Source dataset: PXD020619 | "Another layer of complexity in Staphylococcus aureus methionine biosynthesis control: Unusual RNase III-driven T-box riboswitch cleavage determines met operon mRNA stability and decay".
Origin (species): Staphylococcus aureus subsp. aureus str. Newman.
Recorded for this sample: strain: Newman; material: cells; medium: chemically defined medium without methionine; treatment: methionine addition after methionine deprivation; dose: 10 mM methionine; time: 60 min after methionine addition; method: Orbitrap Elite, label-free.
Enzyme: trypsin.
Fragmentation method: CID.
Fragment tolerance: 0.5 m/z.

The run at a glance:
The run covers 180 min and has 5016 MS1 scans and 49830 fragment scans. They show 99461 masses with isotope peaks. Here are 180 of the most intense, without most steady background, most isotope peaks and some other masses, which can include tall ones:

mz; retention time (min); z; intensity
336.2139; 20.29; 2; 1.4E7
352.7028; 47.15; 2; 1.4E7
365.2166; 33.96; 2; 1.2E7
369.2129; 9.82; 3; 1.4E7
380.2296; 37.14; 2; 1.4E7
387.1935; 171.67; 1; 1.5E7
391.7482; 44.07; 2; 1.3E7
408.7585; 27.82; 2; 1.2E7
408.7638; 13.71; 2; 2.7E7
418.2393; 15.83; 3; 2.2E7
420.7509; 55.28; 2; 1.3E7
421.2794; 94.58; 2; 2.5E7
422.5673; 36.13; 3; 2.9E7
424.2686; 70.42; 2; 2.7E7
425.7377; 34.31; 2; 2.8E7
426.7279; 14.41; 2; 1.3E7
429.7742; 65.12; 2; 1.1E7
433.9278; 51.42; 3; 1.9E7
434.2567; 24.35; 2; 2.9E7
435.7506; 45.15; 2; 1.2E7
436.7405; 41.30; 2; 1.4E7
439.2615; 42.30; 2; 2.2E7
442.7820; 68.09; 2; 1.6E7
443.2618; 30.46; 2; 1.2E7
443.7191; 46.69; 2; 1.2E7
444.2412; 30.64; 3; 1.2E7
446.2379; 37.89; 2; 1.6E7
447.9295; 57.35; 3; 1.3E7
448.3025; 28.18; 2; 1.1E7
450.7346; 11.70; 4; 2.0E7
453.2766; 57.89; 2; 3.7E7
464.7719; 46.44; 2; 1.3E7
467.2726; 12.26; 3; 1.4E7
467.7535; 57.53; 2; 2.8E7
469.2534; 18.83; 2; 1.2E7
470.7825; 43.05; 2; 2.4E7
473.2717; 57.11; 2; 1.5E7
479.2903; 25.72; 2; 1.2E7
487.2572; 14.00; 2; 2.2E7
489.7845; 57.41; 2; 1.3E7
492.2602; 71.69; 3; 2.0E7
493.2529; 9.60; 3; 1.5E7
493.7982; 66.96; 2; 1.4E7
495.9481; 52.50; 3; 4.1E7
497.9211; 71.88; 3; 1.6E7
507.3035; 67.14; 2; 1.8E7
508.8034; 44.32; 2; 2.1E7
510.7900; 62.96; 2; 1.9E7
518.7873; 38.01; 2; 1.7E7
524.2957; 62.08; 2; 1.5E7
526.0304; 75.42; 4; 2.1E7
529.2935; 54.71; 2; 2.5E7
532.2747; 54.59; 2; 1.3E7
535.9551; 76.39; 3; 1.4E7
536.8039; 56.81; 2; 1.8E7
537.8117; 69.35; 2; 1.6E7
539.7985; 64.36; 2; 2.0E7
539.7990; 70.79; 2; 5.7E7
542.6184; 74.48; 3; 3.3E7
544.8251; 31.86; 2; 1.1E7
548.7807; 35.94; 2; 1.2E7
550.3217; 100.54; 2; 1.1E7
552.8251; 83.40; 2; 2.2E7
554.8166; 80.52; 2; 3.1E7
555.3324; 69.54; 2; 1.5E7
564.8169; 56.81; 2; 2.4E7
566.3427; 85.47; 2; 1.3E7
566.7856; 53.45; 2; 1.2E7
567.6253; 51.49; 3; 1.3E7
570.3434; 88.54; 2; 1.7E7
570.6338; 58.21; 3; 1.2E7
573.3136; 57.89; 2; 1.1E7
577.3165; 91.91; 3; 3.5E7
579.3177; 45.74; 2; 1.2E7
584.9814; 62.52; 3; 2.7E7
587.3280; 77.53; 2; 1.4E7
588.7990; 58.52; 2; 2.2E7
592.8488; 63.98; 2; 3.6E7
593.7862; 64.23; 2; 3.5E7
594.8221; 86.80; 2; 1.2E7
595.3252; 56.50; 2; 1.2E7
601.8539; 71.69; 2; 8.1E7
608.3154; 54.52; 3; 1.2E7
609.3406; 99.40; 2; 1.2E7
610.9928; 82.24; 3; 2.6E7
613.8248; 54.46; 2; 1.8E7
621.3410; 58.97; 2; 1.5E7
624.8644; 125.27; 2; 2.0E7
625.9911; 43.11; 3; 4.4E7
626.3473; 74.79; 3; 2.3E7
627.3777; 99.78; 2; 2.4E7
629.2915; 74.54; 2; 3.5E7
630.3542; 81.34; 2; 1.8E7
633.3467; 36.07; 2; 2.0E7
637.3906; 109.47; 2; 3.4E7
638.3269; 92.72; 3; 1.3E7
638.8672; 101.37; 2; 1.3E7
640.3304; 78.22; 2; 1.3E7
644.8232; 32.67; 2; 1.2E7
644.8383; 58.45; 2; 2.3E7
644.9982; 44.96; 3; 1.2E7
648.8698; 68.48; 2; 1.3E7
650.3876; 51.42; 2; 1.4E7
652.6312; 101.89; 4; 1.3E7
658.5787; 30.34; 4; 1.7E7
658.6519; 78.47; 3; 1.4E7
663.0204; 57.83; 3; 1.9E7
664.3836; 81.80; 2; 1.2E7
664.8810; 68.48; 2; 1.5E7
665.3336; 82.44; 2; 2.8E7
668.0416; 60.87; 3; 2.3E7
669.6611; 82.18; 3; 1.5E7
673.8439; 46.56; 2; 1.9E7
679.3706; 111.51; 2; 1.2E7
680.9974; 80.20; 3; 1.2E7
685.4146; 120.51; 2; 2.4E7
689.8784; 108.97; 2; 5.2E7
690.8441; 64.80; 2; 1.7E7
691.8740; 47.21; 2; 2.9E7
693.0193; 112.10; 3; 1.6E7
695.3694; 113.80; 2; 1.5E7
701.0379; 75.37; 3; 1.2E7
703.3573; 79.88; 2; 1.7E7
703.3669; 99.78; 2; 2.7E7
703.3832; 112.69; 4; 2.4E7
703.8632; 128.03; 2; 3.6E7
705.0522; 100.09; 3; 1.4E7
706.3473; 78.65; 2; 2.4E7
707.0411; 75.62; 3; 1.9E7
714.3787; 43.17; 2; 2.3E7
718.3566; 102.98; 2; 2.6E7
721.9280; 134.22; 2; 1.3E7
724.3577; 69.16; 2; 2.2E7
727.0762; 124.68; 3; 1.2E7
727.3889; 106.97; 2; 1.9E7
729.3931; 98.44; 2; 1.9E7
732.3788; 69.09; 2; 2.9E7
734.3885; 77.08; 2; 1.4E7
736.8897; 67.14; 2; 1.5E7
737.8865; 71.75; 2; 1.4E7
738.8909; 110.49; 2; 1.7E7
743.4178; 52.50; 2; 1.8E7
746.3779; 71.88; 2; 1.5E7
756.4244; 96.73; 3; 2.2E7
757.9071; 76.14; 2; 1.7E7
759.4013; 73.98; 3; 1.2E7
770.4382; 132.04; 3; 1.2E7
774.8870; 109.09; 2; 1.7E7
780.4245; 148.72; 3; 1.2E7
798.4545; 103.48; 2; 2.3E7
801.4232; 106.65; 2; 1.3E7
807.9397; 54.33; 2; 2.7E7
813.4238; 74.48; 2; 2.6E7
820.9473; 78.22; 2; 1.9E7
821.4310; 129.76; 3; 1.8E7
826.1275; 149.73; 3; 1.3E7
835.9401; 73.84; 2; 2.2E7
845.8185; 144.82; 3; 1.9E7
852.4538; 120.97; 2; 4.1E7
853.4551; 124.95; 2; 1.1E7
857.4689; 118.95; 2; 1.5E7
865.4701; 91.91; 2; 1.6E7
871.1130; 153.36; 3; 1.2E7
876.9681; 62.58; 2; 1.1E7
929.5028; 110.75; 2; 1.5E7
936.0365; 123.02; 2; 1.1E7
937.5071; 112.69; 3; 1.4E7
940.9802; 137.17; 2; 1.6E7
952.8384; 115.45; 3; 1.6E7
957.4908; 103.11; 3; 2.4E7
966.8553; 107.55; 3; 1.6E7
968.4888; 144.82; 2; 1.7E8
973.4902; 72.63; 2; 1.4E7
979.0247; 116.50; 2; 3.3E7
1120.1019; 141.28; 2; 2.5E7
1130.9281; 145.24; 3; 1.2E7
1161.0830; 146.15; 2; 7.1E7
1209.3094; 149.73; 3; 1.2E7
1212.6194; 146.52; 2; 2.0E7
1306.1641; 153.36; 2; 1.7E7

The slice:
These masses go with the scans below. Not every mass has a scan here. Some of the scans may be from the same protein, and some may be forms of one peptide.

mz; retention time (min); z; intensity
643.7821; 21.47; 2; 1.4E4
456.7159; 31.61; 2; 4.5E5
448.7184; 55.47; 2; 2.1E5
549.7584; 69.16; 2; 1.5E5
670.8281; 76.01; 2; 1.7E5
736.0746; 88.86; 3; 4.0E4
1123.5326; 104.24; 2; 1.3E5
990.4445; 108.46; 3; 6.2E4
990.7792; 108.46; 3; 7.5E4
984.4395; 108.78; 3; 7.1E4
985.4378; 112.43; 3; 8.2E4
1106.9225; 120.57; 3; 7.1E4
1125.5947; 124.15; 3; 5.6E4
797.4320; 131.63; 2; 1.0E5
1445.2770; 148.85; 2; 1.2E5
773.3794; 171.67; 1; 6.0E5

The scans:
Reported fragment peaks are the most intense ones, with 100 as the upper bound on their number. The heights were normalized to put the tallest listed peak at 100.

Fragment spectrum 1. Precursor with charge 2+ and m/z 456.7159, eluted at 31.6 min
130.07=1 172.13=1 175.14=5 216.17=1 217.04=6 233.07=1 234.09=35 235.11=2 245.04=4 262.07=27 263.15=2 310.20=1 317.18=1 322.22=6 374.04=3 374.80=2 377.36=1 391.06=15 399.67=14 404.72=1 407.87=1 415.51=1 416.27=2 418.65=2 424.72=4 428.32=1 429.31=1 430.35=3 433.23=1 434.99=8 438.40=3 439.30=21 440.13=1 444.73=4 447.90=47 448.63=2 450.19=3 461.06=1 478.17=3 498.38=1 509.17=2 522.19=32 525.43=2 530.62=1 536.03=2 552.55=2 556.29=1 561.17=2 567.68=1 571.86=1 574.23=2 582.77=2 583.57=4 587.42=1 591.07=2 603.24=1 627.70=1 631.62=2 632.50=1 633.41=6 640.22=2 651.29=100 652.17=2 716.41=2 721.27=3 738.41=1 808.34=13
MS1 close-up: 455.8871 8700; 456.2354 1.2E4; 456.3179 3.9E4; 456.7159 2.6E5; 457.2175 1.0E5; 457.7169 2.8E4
Peptide call: NFESLM[+15.9949]R [0.99]
Peak annotations: 175.14: y1 +R, 322.22: y2 +M[+15.9949], 522.19: y4 +SL, 651.29: y5 +E, 399.67: y6^2 +F, 262.07: b2 +NF, 391.06: b3 +E, 478.17: b4 +S, 633.41: y5-H2O, 245.04: b2-NH3, 374.04: b3-NH3, 721.27: b6-NH3, 234.09: a2, 450.19: a4, 447.90: parent-H2O^2, 652.17: y5 isotope

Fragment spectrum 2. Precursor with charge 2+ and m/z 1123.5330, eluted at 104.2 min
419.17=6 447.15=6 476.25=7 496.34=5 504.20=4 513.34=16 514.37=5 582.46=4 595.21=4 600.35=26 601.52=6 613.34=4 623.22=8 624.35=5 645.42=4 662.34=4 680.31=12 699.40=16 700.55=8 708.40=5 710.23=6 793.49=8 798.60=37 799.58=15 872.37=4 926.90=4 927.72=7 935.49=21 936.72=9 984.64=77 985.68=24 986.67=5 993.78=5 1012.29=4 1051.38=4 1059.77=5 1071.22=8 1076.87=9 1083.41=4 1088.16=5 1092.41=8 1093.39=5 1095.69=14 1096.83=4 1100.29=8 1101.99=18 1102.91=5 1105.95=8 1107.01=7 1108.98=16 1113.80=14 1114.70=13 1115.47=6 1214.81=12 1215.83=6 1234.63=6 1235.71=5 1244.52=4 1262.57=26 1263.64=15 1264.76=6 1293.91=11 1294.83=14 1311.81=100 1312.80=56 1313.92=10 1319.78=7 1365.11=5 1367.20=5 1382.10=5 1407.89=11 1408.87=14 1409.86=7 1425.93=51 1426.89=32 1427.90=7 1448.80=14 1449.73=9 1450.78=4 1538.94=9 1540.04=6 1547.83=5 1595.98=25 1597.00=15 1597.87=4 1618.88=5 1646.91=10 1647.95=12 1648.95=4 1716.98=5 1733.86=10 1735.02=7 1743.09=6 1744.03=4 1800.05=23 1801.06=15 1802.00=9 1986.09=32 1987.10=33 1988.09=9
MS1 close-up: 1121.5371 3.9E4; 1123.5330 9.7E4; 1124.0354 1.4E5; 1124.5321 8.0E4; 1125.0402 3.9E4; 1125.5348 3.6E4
Peptide call: no peptide assigned

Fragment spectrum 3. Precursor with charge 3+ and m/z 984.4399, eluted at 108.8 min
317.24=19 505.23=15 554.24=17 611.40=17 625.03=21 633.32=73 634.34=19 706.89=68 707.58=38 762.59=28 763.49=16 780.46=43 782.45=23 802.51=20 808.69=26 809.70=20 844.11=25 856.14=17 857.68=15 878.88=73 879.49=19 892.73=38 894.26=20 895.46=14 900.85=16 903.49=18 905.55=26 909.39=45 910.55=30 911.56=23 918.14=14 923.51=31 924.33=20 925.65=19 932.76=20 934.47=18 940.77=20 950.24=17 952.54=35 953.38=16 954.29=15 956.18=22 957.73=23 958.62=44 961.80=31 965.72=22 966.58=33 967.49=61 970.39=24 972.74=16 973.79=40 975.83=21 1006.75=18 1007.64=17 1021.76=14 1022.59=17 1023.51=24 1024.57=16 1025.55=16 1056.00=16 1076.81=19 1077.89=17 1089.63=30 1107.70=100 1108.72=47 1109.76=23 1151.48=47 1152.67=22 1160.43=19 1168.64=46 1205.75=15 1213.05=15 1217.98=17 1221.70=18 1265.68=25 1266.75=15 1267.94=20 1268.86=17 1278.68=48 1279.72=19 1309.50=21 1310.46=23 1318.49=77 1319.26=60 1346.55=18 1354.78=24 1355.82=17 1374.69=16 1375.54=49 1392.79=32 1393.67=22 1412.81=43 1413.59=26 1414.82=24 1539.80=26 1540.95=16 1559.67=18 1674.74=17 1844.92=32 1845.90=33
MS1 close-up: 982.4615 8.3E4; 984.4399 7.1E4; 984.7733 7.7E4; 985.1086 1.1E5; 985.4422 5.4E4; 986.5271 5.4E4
Peptide call: unassigned

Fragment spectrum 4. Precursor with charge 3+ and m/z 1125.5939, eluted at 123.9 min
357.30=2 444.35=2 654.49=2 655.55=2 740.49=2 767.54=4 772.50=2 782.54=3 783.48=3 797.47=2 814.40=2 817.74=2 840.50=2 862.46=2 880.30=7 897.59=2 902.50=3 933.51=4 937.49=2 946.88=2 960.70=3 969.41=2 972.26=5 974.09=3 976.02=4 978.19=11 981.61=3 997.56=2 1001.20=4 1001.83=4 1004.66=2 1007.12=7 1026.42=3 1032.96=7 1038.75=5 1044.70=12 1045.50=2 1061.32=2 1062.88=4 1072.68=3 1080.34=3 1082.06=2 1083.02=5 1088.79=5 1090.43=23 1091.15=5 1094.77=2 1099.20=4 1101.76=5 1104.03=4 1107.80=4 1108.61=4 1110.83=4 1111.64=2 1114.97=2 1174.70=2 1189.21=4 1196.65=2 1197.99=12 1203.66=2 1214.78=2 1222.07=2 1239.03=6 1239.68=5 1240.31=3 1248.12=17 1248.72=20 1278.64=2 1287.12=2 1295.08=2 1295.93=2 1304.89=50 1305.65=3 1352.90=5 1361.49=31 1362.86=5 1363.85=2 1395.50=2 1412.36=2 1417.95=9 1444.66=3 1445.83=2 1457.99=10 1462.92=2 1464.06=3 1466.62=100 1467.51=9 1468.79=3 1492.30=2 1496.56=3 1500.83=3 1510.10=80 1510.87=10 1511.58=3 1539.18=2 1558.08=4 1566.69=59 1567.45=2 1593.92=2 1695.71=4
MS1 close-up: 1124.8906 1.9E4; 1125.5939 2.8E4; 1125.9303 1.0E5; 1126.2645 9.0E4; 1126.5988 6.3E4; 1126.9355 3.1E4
Peptide call: [+57.0215]-SVISPIIITNTDQAASINIYDENAVIKGETK [0.70]; else other [0.30]
Peak annotations: 1088.79: y10, 897.59: y16^2, 1090.43: y20^2, 1197.99: y22^2 +NT, 1248.12: y23^2 +T, 1304.89: y24^2 +I, 1361.49: y25^2 +I, 1417.95: y26^2 +I, 1466.62: y27^2 +P, 978.19: y27^3, 1510.10: y28^2 +S, 1566.69: y29^2 +I, 1044.70: y29^3, 357.30: b3 +[+57.0215]-SVI, 654.49: b6 +SPI, 767.54: b7 +I, 981.61: b9 +IT, 1196.65: b11 +NT

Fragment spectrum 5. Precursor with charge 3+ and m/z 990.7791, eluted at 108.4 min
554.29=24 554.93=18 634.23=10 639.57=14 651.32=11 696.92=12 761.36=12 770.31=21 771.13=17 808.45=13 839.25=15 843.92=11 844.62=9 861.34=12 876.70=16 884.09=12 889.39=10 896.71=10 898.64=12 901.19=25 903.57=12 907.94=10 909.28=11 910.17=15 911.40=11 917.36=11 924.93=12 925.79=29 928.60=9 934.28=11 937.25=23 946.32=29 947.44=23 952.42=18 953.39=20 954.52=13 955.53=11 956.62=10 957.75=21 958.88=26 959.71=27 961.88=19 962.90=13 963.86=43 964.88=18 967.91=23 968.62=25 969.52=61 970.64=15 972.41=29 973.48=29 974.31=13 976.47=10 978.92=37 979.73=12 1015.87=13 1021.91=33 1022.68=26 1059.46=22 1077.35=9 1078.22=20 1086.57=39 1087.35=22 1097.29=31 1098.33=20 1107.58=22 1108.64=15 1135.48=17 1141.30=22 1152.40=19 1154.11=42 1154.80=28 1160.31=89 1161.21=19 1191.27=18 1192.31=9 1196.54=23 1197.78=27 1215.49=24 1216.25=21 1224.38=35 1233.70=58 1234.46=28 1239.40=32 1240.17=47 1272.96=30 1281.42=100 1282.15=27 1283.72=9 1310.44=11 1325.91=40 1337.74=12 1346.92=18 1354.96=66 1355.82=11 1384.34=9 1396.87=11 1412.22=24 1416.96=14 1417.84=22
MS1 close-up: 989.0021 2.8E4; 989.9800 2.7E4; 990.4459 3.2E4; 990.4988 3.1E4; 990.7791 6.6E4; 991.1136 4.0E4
Peptide call: M[+15.9949]NFNQFENQNFFNGNPSDTFKDLGK picked at isotope +1 [0.95]
Peak annotations: 808.45: y7, 1107.58: y10 +PSD, 696.92: y13^2 +NGN, 843.92: y15^2 +FF, 901.19: y16^2 +N, 1021.91: y18^2 +NQ, 1086.57: y19^2 +E, 1160.31: y20^2 +F, 1224.38: y21^2 +Q, 1281.42: y22^2 +N, 1354.96: y23^2 +F, 651.32: b5, 770.31: y14^2 or a6, 1108.64: y10 isotope

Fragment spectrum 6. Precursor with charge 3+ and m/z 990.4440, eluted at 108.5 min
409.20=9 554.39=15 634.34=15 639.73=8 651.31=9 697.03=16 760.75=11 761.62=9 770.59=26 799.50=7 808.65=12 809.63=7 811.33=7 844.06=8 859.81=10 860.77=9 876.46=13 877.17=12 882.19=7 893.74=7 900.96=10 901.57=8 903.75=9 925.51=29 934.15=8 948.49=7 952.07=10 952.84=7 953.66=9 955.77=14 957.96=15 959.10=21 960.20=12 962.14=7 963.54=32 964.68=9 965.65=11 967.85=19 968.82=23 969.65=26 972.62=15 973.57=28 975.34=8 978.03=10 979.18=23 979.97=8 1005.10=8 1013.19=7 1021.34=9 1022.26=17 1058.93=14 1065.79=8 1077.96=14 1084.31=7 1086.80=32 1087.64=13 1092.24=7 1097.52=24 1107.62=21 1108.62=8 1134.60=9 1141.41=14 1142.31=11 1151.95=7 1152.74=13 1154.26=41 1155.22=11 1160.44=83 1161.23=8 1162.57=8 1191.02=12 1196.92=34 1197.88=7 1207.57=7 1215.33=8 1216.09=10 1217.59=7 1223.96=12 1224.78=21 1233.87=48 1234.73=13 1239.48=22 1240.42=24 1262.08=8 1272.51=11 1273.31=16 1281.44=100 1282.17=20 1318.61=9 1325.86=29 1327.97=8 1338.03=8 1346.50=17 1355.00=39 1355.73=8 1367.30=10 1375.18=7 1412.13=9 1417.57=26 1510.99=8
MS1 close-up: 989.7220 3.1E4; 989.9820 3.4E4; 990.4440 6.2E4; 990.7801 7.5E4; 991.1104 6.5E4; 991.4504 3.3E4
Peptide call: M[+15.9949]NFNQFENQNFFNGNPSDTFKDLGK [0.99]
Peak annotations: 808.65: y7, 1107.62: y10 +PSD, 554.39: y10^2, 639.73: y12^2 +GN, 697.03: y13^2 +N, 770.59: y14^2 +F, 844.06: y15^2 +F, 900.96: y16^2 +N, 1022.26: y18^2 +NQ, 1086.80: y19^2 +E, 1160.44: y20^2 +F, 1223.96: y21^2 +Q, 1281.44: y22^2 +N, 1355.00: y23^2 +F, 409.20: b3 +M[+15.9949]NF, 651.31: b5 +NQ, 1196.92: b20-H2O^2, 1412.13: b24^2 or y24^2, 809.63: y7 isotope, 1108.62: y10 isotope

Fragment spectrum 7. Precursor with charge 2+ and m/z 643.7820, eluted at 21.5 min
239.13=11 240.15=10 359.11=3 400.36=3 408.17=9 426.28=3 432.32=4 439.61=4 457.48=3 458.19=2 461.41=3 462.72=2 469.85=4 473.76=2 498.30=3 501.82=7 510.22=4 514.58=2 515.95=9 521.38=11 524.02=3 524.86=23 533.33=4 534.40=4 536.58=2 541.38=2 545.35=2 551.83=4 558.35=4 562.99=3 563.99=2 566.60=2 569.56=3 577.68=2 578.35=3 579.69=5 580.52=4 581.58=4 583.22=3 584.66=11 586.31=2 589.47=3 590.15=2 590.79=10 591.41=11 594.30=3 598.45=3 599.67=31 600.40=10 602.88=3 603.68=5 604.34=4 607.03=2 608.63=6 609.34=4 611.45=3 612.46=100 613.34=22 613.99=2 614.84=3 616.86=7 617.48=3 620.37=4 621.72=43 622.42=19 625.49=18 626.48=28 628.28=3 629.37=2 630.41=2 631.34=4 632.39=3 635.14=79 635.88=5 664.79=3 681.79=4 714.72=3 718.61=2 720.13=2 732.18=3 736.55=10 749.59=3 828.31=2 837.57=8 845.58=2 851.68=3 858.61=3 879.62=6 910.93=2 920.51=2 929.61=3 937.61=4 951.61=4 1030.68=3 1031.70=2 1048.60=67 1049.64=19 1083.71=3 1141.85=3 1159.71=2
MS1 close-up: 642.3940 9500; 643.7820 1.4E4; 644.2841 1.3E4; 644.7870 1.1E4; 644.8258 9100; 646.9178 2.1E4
Peptide call: none found

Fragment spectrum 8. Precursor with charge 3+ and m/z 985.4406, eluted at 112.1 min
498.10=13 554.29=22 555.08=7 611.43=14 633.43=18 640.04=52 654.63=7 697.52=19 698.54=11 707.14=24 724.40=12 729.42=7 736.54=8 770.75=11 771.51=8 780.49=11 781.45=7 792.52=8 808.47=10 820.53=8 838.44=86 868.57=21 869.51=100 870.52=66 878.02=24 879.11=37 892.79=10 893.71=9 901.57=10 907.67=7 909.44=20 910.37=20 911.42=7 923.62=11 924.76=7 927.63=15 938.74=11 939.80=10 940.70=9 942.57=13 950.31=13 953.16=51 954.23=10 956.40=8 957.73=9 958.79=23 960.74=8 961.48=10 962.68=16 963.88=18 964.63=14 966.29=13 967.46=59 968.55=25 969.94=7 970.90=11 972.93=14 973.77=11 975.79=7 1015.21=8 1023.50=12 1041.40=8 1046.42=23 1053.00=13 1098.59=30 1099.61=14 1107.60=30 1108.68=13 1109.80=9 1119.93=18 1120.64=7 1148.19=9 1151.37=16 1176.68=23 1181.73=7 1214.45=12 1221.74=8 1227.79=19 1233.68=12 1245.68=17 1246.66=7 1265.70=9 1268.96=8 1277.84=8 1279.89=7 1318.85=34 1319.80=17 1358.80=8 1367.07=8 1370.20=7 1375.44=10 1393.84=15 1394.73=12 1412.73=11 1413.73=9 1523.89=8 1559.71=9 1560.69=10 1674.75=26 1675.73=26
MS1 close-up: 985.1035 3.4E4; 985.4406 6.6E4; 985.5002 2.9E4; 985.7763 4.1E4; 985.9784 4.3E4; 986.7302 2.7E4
Compared with scan 6, this peptide measures about 15.01 Da lighter. The peaks in common include that scan's y7, y10, y12^2, y13^2 and y14^2.
Peptide call: MNFNQFENQNFFN[+0.9840]GNPSDTFKDLGK [0.80]; else MNFNQFENQNFFNGN[+0.9840]PSDTFKDLGK [0.10]
Same sequence; the site is what is uncertain.
Peak annotations, taking the likeliest candidate: 808.47: y7, 923.62: y8 +D, 1107.60: y10 +PS, 1221.74: y11 +N, 611.43: y11^2, 640.04: y12^2 +G, 1393.84: y13 +N[+0.9840], 697.52: y13^2, 770.75: y14^2 +F, 901.57: y16^2 +NF, 972.93: b16^2, 956.40: y17-H2O^2, 924.76: y8 isotope, 1108.68: y10 isotope, 1394.73: y13 isotope

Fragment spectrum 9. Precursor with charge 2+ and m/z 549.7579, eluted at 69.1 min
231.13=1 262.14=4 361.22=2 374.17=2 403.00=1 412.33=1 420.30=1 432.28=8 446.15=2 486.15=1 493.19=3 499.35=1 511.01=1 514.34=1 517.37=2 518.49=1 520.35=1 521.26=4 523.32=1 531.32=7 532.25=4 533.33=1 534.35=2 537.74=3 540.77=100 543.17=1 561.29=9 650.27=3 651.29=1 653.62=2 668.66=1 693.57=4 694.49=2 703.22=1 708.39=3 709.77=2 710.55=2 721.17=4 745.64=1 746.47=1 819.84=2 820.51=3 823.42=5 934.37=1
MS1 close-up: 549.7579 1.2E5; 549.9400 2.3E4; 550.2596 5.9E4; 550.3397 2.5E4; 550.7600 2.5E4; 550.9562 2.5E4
Peptide call: QFDFEAVDK [0.99]
Peak annotations: 262.14: y2 +DK, 361.22: y3 +V, 432.28: y4 +A, 561.29: y5 +E, 708.39: y6 +F, 823.42: y7 +D, 374.17: b3-NH3, 521.26: b4-NH3, 650.27: b5-NH3, 721.17: b6-NH3, 540.77: parent-H2O^2, 651.29: b5-NH3 isotope

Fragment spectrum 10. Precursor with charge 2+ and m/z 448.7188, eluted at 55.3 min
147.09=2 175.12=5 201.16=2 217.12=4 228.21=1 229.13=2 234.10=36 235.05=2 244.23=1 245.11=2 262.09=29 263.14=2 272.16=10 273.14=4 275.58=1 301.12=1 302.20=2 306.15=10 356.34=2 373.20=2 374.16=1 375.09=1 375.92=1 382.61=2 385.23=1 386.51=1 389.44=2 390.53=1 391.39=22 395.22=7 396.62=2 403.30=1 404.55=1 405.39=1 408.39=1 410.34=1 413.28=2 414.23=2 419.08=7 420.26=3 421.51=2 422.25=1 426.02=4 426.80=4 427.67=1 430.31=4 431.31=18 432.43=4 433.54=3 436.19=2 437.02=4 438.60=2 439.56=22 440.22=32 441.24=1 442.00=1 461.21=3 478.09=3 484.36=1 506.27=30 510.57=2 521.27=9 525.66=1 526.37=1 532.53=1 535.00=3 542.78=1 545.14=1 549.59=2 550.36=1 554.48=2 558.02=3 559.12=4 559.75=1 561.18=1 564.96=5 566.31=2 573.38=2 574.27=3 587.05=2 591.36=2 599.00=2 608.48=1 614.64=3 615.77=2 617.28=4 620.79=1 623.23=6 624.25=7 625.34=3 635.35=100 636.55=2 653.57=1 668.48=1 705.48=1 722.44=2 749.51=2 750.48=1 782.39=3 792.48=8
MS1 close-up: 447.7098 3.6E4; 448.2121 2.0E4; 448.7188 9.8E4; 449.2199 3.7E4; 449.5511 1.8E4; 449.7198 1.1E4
Relative to scan 1, the neutral mass is about 15.99 Da lighter. Recurring here: scan 1's b2, b4 and y1. Shifted by that mass: scan 1's y2 to 306.15, y4 to 506.27, y5 to 635.35.
Peptide call: NFESLMR [0.99]
Peak annotations: 175.12: y1 +R, 306.15: y2 +M, 506.27: y4 +SL, 635.35: y5 +E, 782.39: y6 +F, 262.09: b2 +NF, 478.09: b4 +ES, 591.36: b5 +L, 722.44: b6 +M, 617.28: y5-H2O, 373.20: b3-H2O, 461.21: b4-NH3, 574.27: b5-NH3, 234.10: a2, 439.56: parent-H2O^2, 636.55: y5 isotope

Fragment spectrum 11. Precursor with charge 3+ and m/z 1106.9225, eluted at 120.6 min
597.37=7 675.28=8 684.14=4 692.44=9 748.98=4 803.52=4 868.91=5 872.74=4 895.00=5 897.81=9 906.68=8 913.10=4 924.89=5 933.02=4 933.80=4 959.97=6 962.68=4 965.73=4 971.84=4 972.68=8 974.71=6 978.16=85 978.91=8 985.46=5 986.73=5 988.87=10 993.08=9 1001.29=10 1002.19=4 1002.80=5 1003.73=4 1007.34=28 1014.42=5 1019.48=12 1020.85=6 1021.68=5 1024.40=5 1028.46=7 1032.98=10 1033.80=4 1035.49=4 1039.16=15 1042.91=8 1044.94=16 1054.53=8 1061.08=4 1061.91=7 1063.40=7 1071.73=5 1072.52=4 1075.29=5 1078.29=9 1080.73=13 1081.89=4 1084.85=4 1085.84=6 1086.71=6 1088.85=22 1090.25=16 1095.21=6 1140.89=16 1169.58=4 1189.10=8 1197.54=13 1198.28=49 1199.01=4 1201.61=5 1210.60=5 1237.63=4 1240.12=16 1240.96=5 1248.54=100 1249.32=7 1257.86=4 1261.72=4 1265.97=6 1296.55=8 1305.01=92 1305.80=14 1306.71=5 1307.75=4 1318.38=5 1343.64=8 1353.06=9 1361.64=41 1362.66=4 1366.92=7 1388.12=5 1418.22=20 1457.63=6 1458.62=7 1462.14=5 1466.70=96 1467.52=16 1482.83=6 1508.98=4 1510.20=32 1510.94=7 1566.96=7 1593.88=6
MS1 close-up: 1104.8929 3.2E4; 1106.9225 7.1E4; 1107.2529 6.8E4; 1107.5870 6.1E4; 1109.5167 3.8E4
Peptide call: SVISPIIITNTDQAASIN[+0.9840]IYDENAVIKGETK [0.50]; else SVISPIIITNTDQ[+0.9840]AASINIYDENAVIKGETK [0.20]; else SVISPIIITNTDQAASINIYDEN[+0.9840]AVIKGETK [0.05]; else other [0.25]
Same sequence; the site is what is uncertain.
Peak annotations, taking the likeliest candidate: 897.81: y16^2, 1032.98: y19^2 +QAA, 1140.89: y21^2 +TD, 1198.28: y22^2 +N, 1248.54: y23^2 +T, 1305.01: y24^2 +I, 1361.64: y25^2 +I, 1418.22: y26^2 +I, 1466.70: y27^2 +P, 978.16: y27^3, 1510.20: y28^2 +S, 1007.34: y28^3, 1566.96: y29^2 +I, 1044.94: y29^3, 1078.29: y30^3 +V, 597.37: b6, 1189.10: y22-H2O^2, 692.44: b7-H2O

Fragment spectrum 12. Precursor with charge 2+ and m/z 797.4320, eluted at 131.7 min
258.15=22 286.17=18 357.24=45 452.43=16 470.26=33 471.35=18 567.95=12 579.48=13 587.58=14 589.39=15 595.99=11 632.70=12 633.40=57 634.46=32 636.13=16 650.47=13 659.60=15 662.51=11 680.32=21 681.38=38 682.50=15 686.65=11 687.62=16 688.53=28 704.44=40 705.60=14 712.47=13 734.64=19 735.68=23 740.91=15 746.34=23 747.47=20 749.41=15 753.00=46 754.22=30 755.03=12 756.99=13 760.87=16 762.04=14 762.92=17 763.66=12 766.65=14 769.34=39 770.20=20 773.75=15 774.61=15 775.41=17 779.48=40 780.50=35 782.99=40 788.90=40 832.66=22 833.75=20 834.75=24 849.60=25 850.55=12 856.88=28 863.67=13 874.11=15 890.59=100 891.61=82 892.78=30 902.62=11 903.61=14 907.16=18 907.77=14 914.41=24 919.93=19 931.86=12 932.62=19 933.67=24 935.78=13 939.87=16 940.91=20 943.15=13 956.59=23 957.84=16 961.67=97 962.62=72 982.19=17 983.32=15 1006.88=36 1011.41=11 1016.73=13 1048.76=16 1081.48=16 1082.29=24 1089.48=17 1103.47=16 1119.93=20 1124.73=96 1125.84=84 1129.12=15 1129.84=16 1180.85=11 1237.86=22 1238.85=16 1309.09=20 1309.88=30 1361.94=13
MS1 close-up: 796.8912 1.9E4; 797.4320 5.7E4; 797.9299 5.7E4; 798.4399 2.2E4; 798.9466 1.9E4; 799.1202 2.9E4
Peptide call: [+57.0215]-DIAIYAPLTGEFVK [0.60]; else D[+57.0215]IAIYAPLTGEFVK [0.10]; else other [0.30]
Same sequence; the site is what is uncertain.
Peak annotations, taking the likeliest candidate: 579.48: y5, 680.32: y6 +T, 890.59: y8 +PL, 961.67: y9 +A, 1124.73: y10 +Y, 1237.86: y11 +I, 286.17: b2 +[+57.0215]-DI, 357.24: b3 +A, 470.26: b4 +I, 633.40: b5 +Y, 704.44: b6 +A, 258.15: a2, 705.60: b6 isotope, 962.62: y9 isotope, 1125.84: y10 isotope, 1238.85: y11 isotope

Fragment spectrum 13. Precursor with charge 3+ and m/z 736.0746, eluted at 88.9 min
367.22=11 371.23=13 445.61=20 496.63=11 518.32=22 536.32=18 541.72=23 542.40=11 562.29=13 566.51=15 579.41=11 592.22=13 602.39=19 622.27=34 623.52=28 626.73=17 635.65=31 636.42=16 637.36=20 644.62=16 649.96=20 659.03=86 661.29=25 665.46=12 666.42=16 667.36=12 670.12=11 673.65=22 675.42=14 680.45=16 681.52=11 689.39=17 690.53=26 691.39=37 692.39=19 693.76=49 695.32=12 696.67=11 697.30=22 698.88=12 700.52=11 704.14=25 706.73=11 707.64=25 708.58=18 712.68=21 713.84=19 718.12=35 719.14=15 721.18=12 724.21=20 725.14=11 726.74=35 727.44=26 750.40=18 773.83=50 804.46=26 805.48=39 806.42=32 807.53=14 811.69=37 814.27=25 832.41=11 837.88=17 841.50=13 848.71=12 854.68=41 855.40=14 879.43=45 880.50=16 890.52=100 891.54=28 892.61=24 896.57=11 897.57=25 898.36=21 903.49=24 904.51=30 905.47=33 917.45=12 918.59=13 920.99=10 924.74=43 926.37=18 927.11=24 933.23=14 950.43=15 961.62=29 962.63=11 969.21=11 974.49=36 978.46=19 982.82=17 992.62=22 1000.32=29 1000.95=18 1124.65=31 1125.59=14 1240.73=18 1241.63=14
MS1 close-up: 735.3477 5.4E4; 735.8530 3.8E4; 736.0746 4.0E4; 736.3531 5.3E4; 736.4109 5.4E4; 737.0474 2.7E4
Peptide call: GKEVQKDIAIYAPLTGEFVK [0.99]
Peak annotations: 579.41: y5, 680.45: y6 +T, 890.52: y8 +PL, 961.62: y9 +A, 1124.65: y10 +Y, 542.40: b5, 659.03: b12^2, 707.64: b13^2 +P, 891.54: y8 isotope, 962.63: y9 isotope, 1125.59: y10 isotope

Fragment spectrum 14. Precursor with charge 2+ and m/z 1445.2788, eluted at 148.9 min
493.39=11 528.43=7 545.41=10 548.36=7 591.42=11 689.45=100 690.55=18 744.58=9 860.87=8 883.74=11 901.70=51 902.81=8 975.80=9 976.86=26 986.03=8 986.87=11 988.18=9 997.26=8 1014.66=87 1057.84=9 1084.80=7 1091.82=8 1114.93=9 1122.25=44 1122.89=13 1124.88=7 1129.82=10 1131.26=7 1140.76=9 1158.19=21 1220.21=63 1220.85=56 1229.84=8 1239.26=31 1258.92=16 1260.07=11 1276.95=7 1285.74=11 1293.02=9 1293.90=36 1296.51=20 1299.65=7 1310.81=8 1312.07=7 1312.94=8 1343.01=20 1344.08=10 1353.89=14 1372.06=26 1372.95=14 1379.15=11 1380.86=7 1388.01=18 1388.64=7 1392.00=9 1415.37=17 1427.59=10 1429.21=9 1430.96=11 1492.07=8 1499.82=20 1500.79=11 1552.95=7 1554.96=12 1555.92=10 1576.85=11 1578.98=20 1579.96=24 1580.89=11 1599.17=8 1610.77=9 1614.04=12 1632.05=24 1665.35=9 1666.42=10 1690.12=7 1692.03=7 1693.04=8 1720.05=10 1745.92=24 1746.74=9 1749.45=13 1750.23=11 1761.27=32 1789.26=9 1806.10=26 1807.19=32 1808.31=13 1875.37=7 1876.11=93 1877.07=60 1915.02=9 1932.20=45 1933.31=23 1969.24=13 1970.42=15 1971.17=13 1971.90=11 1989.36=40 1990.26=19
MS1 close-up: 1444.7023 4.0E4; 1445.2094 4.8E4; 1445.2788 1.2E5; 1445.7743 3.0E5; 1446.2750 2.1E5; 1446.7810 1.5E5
Peptide call: DIAIYAPLTGEFVKIEDIPDPVFAQK [0.90]
Peak annotations: 493.39: y4, 689.45: y6 +PV, 901.70: y8 +PD, 1014.66: y9 +I, 1129.82: y10 +D, 1258.92: y11 +E, 1372.06: y12 +I, 1499.82: y13 +K, 1599.17: y14 +V, 1745.92: y15 +F, 1875.37: y16 +E, 1932.20: y17 +G, 1122.25: y20^2 +PLT, 1239.26: y22^2 +YA, 1388.01: y25^2 +IAI, 744.58: b7, 1632.05: b15, 1761.27: b16 +E, 1876.11: b17 +D, 1989.36: b18 +I, 1353.89: y12-H2O, 1614.04: b15-H2O, 1971.17: b18-H2O, 548.36: a5, 690.55: y6 isotope, 902.81: y8 isotope, 1260.07: y11 isotope, 1500.79: y13 isotope, 1746.74: y15 isotope, 1877.07: b17 isotope, 1933.31: y17 isotope, 1990.26: b18 isotope

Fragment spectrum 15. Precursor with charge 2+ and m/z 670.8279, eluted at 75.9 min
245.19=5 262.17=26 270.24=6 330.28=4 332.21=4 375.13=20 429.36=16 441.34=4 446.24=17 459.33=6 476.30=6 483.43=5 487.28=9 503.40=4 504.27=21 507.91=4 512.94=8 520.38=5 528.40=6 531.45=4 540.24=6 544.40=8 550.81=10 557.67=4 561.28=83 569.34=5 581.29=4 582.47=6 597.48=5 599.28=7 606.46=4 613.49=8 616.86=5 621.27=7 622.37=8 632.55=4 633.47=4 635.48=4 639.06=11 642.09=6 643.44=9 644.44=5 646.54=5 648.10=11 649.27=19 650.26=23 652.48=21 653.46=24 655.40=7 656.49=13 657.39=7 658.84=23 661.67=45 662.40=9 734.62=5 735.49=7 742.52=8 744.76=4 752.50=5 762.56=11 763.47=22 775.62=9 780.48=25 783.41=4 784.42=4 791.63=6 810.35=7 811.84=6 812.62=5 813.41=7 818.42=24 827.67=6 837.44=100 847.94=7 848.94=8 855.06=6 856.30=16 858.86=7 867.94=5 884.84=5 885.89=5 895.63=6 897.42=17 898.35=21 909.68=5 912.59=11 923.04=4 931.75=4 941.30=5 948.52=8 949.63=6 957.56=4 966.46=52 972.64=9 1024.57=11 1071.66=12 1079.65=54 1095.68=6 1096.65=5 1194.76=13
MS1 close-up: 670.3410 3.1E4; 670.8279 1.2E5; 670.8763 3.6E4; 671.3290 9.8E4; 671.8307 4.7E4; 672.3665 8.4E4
Peptide call: FNLEYIN[+0.9840]NNAK [0.95]
Peak annotations: 332.21: y3 +NAK, 446.24: y4 +N, 561.28: y5 +N[+0.9840], 837.44: y7 +YI, 966.46: y8 +E, 1079.65: y9 +L, 262.17: b2 +FN, 375.13: b3 +L, 504.27: b4 +E, 780.48: b6 +YI, 948.52: y8-H2O, 245.19: b2-NH3, 487.28: b4-NH3, 649.27: b5-H2O, 650.26: b5-NH3, 763.47: b6-NH3, 476.30: a4, 661.67: parent-H2O^2, 949.63: y8-H2O isotope

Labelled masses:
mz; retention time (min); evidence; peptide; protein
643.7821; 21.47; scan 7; no label; -
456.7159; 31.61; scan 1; NFESLM[+15.9949]R; Small heat shock protein (A0A2X3WAT2)
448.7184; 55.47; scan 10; NFESLMR; Small heat shock protein (A0A2X3WAT2)
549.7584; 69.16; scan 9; QFDFEAVDK; Small heat shock protein (A0A2X3WAT2)
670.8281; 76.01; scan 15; FNLEYIN[+0.9840]NNAK; crr
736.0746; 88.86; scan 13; GKEVQKDIAIYAPLTGEFVK; crr
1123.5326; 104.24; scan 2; no label; -
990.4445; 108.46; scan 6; M[+15.9949]NFNQFENQNFFNGNPSDTFKDLGK; Small heat shock protein (A0A2X3WAT2)
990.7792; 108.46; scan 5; M[+15.9949]NFNQFENQNFFNGNPSDTFKDLGK picked at isotope +1; Small heat shock protein (A0A2X3WAT2)
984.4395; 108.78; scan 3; no label; -
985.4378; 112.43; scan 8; MNFNQFENQNFFN[+0.9840]GNPSDTFKDLGK (site uncertain); Small heat shock protein (A0A2X3WAT2)
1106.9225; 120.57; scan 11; SVISPIIITNTDQAASIN[+0.9840]IYDENAVIKGETK (uncertain); crr, if the peptide is right
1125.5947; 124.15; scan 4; [+57.0215]-SVISPIIITNTDQAASINIYDENAVIKGETK (uncertain); crr, if the peptide is right
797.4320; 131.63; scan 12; [+57.0215]-DIAIYAPLTGEFVK (uncertain); crr, if the peptide is right
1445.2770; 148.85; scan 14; DIAIYAPLTGEFVKIEDIPDPVFAQK; crr
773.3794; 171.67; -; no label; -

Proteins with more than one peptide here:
- Scans 1, 5, 6, 8, 9 and 10: 3 peptides of Small heat shock protein (M1K003_0928, A0A2X3WAT2). These scans cover residues 1-25 and 91-106 of its 140 residues.
- Scans 13, 14 and 15: 3 peptides of PTS system glucose-specific EIIA component (crr, Q93P61). These scans cover residues 9-40 and 118-128 of its 166 residues. Scans 4, 11 and 12 may belong here too.